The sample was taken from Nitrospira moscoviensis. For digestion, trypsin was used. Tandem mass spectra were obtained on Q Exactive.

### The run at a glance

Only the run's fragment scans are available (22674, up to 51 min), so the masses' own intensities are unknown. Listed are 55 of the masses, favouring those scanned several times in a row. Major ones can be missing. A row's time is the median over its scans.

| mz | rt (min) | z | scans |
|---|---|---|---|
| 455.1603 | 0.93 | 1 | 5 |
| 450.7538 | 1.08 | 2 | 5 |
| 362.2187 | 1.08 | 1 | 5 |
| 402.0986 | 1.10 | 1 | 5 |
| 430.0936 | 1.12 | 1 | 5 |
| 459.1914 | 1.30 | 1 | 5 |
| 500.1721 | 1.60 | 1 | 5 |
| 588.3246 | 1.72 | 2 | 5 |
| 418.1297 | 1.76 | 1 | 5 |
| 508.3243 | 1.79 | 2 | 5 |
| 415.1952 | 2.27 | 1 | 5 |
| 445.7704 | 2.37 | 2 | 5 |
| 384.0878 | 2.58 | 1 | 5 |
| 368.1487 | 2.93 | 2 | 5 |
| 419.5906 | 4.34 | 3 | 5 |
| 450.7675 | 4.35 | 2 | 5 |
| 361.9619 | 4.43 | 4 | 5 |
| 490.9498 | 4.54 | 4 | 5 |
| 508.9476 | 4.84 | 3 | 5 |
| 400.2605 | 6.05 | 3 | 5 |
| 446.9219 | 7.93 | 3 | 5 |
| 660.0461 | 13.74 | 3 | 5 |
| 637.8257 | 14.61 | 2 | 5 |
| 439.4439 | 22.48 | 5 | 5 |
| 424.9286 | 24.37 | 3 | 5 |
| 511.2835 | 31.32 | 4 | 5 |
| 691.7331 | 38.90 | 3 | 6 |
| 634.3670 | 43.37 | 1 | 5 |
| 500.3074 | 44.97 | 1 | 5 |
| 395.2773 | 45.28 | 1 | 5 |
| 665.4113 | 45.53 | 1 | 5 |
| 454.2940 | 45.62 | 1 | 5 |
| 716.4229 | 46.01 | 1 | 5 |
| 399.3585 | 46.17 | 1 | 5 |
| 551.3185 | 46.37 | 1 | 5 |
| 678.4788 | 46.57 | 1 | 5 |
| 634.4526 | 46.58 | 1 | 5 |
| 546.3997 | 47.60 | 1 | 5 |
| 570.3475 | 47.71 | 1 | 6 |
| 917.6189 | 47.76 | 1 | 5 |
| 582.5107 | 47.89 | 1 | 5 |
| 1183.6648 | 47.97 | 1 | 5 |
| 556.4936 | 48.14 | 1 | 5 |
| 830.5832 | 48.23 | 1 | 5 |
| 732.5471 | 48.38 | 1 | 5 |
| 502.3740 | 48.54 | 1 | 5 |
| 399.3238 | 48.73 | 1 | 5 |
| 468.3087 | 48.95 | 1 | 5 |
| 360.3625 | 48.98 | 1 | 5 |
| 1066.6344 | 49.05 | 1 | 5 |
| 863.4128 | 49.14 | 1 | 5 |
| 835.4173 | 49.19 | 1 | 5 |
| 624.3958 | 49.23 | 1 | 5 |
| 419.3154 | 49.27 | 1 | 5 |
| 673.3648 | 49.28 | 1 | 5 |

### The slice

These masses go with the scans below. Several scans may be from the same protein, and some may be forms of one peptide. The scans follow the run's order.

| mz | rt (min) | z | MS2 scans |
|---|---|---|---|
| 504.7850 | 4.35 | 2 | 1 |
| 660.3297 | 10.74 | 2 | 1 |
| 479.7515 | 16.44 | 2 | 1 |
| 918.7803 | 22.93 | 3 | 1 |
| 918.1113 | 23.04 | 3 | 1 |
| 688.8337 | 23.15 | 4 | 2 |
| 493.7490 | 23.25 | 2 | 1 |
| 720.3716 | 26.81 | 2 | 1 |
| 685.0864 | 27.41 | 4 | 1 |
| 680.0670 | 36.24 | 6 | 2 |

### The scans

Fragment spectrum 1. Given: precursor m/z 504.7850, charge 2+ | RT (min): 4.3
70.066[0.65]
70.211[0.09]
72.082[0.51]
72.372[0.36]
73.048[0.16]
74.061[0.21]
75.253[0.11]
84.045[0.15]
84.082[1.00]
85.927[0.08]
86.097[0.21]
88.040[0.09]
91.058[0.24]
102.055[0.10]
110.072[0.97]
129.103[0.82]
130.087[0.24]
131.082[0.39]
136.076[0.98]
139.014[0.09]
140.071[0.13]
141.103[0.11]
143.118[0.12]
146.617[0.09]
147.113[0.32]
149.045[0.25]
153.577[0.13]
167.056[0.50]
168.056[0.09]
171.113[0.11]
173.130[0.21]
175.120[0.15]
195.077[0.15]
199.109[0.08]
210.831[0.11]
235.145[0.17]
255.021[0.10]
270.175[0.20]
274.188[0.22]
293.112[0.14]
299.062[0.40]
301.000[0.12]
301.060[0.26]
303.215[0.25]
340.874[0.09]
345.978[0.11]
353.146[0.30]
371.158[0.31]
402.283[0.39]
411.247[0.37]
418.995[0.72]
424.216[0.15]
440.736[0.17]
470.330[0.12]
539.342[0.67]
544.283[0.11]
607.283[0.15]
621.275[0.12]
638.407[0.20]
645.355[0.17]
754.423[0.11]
Explained peaks:
mz,ion
147.113,y1
303.215,y2
402.283,y3
539.342,y4
270.175,y4++
638.407,y5
371.158,b4
607.283,b6
129.103,y1-H2O
130.087,y1-NH3
195.077,b2-H2O
353.146,b4-H2O
84.045,a1
72.082,imm. V
74.061,imm. T
84.082,imm. K-NH3
110.072,imm. H
Peptide call: (-17.03)-QTGTVHVRK 85%
From: Membrane protein insertase YidC (oxaA, A0A0K2G780)

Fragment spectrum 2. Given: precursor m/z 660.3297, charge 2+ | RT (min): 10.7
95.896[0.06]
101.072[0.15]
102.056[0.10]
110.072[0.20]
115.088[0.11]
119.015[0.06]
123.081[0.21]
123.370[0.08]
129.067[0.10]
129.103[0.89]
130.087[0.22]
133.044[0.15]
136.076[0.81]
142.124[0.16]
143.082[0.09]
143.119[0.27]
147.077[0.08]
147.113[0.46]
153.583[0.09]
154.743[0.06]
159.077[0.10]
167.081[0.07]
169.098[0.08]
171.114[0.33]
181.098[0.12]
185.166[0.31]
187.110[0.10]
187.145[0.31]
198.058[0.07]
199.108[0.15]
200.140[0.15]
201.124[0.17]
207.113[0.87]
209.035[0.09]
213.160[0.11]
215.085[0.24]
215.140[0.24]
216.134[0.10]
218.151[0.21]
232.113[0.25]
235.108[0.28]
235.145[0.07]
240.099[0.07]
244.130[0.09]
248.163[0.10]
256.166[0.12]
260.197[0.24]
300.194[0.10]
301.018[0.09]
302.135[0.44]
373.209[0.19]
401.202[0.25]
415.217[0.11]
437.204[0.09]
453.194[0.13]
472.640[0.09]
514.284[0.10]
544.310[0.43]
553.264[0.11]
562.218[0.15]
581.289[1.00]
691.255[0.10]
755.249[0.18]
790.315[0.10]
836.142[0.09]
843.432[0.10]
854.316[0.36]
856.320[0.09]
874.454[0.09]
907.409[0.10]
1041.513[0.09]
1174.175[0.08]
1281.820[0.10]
Explained peaks:
mz,ion
147.113,y1
218.151,y2
544.310,y5
553.264,y10++
215.140,b2
514.284,b5
129.103,y1-H2O
130.087,y1-NH3
200.140,y2-H2O
201.124,y2-NH3
187.145,a2
101.072,imm. Q
Peptide call: ITPTTM(+15.99)DPTQAK 99%
From: Membrane protein insertase YidC (oxaA, A0A0K2G780)

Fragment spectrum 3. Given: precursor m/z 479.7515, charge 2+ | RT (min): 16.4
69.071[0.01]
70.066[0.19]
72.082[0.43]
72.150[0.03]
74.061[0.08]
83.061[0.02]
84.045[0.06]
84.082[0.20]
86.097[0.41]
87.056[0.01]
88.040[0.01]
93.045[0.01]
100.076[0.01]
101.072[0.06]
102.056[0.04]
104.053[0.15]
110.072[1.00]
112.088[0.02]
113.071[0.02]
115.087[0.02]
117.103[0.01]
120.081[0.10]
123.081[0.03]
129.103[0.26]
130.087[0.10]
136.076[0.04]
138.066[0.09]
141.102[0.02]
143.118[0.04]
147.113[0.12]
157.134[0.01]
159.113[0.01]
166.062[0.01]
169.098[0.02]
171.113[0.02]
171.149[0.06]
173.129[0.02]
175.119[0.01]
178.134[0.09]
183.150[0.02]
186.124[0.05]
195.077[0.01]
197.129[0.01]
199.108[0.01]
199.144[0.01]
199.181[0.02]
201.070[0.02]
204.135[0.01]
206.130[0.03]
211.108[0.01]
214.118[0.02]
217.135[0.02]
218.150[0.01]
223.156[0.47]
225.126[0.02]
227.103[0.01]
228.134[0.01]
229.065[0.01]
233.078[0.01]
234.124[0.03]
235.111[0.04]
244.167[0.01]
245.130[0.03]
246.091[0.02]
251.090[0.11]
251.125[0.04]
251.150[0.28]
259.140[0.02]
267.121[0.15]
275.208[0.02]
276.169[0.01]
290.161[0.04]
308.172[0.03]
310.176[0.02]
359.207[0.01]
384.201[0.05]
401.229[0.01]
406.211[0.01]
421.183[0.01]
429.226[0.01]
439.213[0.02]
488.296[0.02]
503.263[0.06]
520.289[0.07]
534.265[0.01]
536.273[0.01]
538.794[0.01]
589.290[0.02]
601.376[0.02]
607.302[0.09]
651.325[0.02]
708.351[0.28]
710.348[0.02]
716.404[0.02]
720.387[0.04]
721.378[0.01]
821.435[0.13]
Explained peaks:
mz,ion
276.169,y2
520.289,y4
651.325,y5
708.351,y6
821.435,y7
251.150,b2
308.172,b3
439.213,b4
102.056,y1-H2O
259.140,y2-NH3
406.211,y3-NH3
503.263,y4-NH3
290.161,b3-H2O
223.156,a2
143.118,LG-CO internal
171.113,LG internal
217.135,PF-CO internal
245.130,PF internal
401.229,PFR internal
70.066,imm. P
74.061,imm. T
86.097,imm. L/I
104.053,imm. M
110.072,imm. H
112.088,imm. R-NH3
120.081,imm. F
Peptide call: HLGMPFRT 99%
From: Large ribosomal subunit protein uL5 (rplE, A0A0K2G9J7)

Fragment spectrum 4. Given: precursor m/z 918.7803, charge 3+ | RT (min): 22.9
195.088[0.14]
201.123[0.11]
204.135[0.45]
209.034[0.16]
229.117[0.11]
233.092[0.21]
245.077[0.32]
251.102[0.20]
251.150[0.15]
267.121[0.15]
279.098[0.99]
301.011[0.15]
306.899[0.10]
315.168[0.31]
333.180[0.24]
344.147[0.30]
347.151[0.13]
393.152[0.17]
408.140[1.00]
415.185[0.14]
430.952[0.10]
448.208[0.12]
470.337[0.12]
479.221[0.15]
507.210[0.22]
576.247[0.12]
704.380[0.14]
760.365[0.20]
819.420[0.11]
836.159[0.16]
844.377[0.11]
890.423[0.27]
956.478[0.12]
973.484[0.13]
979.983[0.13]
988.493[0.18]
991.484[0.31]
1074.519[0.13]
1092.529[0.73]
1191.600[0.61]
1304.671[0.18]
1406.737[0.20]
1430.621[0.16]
Explained peaks:
mz,ion
204.135,y2
333.180,y3
448.208,y4
991.484,y9
1092.529,y10
1191.600,y11
1304.671,y12
279.098,b2
408.140,b3
507.210,b4
315.168,y3-H2O
973.484,y9-H2O
1074.519,y10-H2O
1430.621,b13-H2O
251.102,a2
195.088,HG internal
201.123,SI internal
229.117,EV internal
245.077,DE internal
251.150,IH internal
344.147,DEV internal
415.185,DEVA internal
Peptide call: YDEVASIHGM(+15.99)DITIVTTARTNDEGK isolated at M+2 90%
From: Large ribosomal subunit protein uL5 (rplE, A0A0K2G9J7)

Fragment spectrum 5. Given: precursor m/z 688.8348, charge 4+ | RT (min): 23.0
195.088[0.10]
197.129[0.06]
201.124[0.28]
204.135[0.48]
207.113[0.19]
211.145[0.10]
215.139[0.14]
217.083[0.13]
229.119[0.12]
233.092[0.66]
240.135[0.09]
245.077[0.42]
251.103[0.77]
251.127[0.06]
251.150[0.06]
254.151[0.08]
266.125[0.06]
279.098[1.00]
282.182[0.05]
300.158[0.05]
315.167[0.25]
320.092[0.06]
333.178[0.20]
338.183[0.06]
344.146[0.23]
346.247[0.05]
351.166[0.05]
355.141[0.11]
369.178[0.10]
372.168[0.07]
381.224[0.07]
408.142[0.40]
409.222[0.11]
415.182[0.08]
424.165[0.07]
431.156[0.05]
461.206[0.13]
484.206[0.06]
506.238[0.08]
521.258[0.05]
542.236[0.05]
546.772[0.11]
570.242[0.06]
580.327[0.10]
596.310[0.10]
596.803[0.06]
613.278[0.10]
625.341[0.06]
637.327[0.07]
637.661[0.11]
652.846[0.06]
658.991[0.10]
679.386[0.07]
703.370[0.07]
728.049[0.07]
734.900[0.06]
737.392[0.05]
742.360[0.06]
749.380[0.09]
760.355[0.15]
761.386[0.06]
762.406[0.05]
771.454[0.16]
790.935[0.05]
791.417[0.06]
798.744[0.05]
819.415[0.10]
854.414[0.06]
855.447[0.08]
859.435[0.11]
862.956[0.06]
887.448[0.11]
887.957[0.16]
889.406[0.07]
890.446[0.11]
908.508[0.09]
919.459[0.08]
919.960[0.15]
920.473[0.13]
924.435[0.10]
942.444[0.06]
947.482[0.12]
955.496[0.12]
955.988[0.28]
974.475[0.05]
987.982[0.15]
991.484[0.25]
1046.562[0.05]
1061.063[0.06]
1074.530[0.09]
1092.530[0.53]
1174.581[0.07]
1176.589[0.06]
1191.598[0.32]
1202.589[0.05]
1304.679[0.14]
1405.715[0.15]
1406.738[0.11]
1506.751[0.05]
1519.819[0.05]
Explained peaks:
mz,ion
204.135,y2
333.178,y3
991.484,y9
1092.530,y10
546.772,y10++
1191.598,y11
596.310,y11++
1304.679,y12
652.846,y12++
703.370,y13++
919.459,y17++
987.982,y18++
658.991,y18+++
749.380,y21+++
279.098,b2
408.142,b3
315.167,y3-H2O
1074.530,y10-H2O
1174.581,y11-NH3
955.988,y18-CH4SO++
760.355,b7-H2O
251.103,a2
195.088,HG internal
197.129,IT-H2O internal
201.124,SI internal
215.139,IT internal
217.083,DE-CO internal
229.119,EV internal
245.077,DE internal
251.150,IH internal
300.158,EVA internal
320.092,GM(+15.99)D internal
338.183,SIH internal
344.146,DEV internal
409.222,ASIH internal
415.182,DEVA internal
919.960,y17++ M+1
Peptide call: YDEVASIHGM(+15.99)DITIVTTARTNDEGK 99%
From: Large ribosomal subunit protein uL5 (rplE, A0A0K2G9J7)

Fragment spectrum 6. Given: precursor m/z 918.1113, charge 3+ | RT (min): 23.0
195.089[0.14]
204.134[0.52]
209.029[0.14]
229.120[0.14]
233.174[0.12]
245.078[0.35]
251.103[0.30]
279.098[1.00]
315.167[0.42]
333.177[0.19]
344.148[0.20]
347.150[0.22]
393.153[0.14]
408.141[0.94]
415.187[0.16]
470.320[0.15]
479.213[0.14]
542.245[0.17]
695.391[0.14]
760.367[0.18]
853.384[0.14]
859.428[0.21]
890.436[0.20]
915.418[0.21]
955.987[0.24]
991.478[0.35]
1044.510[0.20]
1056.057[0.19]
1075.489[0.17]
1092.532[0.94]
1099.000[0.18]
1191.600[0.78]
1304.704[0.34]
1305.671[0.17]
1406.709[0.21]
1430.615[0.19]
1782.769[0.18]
Same neutral mass as scan 5, in a different charge state and at about the same time. Recurring here: scan 5's b2, b3, y2, y3, y9, y10 and y11.
Explained peaks:
mz,ion
204.134,y2
333.177,y3
890.436,y8
991.478,y9
1092.532,y10
1191.600,y11
1044.510,y19++
279.098,b2
408.141,b3
915.418,b8
315.167,y3-H2O
1075.489,y10-NH3
1430.615,b13-H2O
251.103,a2
195.089,HG internal
229.120,EV internal
245.078,DE internal
344.148,DEV internal
Peptide call: YDEVASIHGM(+15.99)DITIVTTARTNDEGK 90%
From: Large ribosomal subunit protein uL5 (rplE, A0A0K2G9J7)

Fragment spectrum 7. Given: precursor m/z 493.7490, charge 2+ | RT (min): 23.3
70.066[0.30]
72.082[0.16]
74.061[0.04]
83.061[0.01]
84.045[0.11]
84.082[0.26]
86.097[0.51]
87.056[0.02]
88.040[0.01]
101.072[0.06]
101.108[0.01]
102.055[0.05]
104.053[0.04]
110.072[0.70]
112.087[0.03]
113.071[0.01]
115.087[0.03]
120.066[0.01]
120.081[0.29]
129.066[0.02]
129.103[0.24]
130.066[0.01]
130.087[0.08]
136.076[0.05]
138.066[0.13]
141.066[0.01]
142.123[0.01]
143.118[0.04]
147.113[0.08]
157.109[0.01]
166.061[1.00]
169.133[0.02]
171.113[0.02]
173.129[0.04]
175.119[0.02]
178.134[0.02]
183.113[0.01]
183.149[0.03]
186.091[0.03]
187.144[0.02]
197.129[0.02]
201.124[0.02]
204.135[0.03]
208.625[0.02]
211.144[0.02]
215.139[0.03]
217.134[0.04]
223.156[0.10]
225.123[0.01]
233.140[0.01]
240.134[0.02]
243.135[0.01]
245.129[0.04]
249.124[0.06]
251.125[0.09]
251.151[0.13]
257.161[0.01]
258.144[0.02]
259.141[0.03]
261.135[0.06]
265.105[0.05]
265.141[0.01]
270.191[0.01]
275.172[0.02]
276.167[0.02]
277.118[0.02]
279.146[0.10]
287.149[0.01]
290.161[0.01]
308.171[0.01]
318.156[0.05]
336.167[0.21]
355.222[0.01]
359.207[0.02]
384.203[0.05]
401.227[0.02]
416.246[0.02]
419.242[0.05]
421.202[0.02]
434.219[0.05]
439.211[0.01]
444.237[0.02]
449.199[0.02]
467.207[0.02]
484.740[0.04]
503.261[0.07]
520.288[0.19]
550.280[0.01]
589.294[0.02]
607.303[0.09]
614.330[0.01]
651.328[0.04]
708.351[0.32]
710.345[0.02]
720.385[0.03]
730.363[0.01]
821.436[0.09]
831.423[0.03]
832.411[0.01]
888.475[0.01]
Relative to scan 3, the neutral mass is about 28.00 Da heavier. The peaks in common include that scan's y2, y4, y5, y6 and y7. Moved by the same mass: that scan's b2 to 279.146, b3 to 336.167, b4 to 467.207.
Explained peaks:
mz,ion
120.066,y1
276.167,y2
520.288,y4
651.328,y5
708.351,y6
821.436,y7
166.061,b1
279.146,b2
336.167,b3
467.207,b4
434.219,b7++
102.055,y1-H2O
259.141,y2-NH3
503.261,y4-NH3
261.135,b2-H2O
318.156,b3-H2O
449.199,b4-H2O
138.066,a1
251.151,a2
308.171,a3
439.211,a4
484.740,parent-H2O++
143.118,LG-CO internal
171.113,LG internal
217.134,PF-CO internal
245.129,PF internal
401.227,PFR internal
70.066,imm. P
74.061,imm. T
86.097,imm. L/I
104.053,imm. M
110.072,imm. H
112.087,imm. R-NH3
120.081,imm. F
Peptide call: (+27.99)-HLGMPFRT 90%
From: Large ribosomal subunit protein uL5 (rplE, A0A0K2G9J7)

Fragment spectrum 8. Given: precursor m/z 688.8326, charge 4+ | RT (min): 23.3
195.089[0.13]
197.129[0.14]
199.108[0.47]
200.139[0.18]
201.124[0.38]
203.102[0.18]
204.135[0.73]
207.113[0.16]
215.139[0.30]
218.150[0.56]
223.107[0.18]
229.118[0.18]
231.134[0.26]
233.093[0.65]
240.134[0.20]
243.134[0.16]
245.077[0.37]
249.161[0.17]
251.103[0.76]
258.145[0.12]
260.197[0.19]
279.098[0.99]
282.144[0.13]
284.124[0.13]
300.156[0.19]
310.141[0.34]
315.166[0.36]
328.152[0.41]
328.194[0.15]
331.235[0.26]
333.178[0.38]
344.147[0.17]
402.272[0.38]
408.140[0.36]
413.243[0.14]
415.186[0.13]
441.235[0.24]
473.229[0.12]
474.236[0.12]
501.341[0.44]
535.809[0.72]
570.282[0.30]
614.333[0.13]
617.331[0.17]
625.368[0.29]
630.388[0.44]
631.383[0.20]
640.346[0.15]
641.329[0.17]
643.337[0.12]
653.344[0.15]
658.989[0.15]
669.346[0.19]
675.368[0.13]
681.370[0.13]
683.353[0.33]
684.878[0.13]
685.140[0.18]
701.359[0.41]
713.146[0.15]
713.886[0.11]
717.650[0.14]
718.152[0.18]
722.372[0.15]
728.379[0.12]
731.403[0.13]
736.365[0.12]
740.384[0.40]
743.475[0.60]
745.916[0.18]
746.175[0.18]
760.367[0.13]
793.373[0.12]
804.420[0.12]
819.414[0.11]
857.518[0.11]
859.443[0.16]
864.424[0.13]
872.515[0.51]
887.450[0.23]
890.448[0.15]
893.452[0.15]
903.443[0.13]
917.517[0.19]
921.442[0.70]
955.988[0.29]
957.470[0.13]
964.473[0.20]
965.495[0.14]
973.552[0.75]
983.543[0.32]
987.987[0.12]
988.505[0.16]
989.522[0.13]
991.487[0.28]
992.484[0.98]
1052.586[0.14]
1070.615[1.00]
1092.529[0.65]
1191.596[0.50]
Same precursor as scan 5 and at about the same time. Recurring here: scan 5's b3, y2, y3, y9, y10, y11, y18++ and y18+++.
Explained peaks:
mz,ion
204.135,y2
333.178,y3
890.448,y8
991.487,y9
1092.529,y10
1191.596,y11
987.987,y18++
658.989,y18+++
279.098,b2
408.140,b3
315.166,y3-H2O
955.988,y18-CH4SO++
251.103,a2
Peptide call: YDEVASIHGM(+15.99)DITIVTTARTNDEGK 90%
From: Large ribosomal subunit protein uL5 (rplE, A0A0K2G9J7)
Further peaks fit a co-eluting peptide: KAAGQGTSYGAPTELEVALAK, charge 3, m/z 688.03; its peaks: b2 200.139, y2 218.150, y3 331.235, y4 402.272, y5 501.341, y6 630.388, b8 701.359, b9 864.424, y8 872.515, b10 921.442, y9 973.552, b11 992.484, y10 1070.615

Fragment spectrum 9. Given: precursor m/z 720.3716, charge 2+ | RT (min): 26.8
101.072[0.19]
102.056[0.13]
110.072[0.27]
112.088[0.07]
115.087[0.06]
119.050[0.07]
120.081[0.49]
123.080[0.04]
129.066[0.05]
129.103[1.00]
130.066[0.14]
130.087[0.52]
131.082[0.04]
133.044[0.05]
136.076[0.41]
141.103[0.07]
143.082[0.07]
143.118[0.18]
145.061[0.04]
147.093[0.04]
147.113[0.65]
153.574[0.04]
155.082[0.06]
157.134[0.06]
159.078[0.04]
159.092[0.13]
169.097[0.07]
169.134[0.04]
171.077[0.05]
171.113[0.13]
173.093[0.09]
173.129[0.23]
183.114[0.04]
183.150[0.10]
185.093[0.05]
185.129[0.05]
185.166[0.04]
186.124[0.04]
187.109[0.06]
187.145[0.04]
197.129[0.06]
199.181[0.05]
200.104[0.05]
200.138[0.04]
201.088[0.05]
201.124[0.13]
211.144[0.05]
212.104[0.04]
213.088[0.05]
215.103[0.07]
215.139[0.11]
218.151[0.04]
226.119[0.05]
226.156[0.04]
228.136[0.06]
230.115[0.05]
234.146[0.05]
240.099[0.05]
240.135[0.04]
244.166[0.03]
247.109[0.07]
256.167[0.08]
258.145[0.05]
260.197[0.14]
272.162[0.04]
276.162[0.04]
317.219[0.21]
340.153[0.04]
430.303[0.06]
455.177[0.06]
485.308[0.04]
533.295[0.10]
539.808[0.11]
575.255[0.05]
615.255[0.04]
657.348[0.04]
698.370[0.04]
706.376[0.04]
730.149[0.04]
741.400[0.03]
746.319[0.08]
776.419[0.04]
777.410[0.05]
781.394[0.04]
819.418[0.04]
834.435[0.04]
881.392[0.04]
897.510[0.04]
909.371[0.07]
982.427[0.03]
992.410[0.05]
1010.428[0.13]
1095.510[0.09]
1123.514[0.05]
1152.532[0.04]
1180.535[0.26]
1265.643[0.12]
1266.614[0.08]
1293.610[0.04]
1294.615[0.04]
Explained peaks:
mz,ion
147.113,y1
260.197,y2
317.219,y3
430.303,y4
539.808,y10++
247.109,b2
575.255,b5
746.319,b7
909.371,b8
1010.428,b9
1123.514,b10
1180.535,b11
1293.610,b12
129.103,y1-H2O
130.087,y1-NH3
615.255,b6-NH3
992.410,b9-H2O
881.392,a8
272.162,TLG internal
112.088,imm. R-NH3
120.081,imm. F
136.076,imm. Y
1294.615,b12 M+1
Peptide call: (+27.99)-AFDGRGNYTLGLK 90%
From: Large ribosomal subunit protein uL5 (rplE, A0A0K2G9J7)

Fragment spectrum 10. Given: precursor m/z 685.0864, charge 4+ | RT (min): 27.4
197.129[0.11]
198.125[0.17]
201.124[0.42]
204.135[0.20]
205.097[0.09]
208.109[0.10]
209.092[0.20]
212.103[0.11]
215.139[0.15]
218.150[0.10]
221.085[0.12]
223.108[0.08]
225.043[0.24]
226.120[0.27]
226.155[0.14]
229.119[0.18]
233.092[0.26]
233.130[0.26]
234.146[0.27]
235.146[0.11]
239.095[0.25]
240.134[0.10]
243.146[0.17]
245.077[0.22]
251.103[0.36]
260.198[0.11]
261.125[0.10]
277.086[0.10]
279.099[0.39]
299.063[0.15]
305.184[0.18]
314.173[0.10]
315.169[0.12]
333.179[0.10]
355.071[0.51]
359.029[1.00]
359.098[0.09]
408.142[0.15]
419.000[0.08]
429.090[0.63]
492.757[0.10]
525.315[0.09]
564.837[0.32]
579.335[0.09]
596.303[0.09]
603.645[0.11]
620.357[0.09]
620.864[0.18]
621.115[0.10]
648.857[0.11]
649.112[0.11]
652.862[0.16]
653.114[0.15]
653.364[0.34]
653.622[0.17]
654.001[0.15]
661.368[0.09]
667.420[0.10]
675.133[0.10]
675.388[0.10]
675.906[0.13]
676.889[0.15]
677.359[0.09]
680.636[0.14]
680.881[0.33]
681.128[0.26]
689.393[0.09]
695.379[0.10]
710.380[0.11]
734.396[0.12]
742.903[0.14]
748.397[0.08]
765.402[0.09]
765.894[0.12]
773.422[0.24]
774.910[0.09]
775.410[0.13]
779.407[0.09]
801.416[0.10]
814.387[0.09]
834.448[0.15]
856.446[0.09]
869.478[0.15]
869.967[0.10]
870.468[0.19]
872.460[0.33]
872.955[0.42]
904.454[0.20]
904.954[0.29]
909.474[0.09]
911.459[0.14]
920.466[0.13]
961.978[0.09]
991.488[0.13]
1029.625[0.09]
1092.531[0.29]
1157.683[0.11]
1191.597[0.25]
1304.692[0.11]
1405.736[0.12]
Explained peaks:
mz,ion
204.135,y2
333.179,y3
991.488,y9
1092.531,y10
1191.597,y11
596.303,y11++
1304.692,y12
1405.736,y13
911.459,y17++
279.099,b2
408.142,b3
315.169,y3-H2O
251.103,a2
Peptide call: YDEVASIHGMDITIVTTARTNDEGK isolated at M+1 90%
From: Large ribosomal subunit protein uL5 (rplE, A0A0K2G9J7)

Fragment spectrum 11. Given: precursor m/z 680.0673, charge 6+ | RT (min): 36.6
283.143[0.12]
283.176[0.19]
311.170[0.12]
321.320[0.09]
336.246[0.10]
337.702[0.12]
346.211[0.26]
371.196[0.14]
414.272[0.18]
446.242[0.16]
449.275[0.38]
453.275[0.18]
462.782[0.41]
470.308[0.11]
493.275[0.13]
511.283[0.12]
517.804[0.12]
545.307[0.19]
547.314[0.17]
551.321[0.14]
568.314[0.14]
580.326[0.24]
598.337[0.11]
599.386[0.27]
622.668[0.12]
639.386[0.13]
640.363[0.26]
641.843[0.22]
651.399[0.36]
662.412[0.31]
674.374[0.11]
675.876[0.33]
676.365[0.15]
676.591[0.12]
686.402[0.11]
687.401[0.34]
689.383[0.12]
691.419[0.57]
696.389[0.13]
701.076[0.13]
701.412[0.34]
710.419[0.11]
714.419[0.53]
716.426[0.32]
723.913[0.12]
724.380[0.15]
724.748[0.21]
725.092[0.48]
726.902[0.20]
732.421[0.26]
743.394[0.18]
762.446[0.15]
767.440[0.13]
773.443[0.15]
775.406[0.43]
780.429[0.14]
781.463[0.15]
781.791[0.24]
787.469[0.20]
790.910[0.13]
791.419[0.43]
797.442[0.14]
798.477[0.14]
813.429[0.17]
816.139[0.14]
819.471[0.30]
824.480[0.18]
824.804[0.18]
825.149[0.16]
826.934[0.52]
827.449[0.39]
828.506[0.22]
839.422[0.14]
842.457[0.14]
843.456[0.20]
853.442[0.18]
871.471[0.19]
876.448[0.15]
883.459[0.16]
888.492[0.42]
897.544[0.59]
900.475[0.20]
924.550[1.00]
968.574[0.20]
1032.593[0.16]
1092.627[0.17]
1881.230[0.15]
Explained peaks: none made
Peptide call: no confident match

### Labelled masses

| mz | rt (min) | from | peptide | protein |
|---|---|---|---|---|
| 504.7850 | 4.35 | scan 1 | (-17.03)-QTGTVHVRK | oxaA |
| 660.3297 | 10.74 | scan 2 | ITPTTM(+15.99)DPTQAK | oxaA |
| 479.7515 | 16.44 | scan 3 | HLGMPFRT | rplE |
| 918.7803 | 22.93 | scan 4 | YDEVASIHGM(+15.99)DITIVTTARTNDEGK isolated at M+2 | rplE |
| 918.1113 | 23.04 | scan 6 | YDEVASIHGM(+15.99)DITIVTTARTNDEGK | rplE |
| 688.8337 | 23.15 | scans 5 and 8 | YDEVASIHGM(+15.99)DITIVTTARTNDEGK | rplE |
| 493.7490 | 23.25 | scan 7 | (+27.99)-HLGMPFRT | rplE |
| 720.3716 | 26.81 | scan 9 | (+27.99)-AFDGRGNYTLGLK | rplE |
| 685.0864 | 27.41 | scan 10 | YDEVASIHGMDITIVTTARTNDEGK isolated at M+1 | rplE |
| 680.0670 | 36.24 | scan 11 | unknown | - |

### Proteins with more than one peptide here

- Scans 1 and 2: 2 peptides of Membrane protein insertase YidC (oxaA, A0A0K2G780). These scans cover residues 278-286 and 493-504 of its 563 residues.
- Scans 3, 4, 5, 6, 7, 8, 9 and 10: 3 peptides of Large ribosomal subunit protein uL5 (rplE, A0A0K2G9J7). These scans cover residues 157-169, 179-203 and 208-215 of its 215 residues.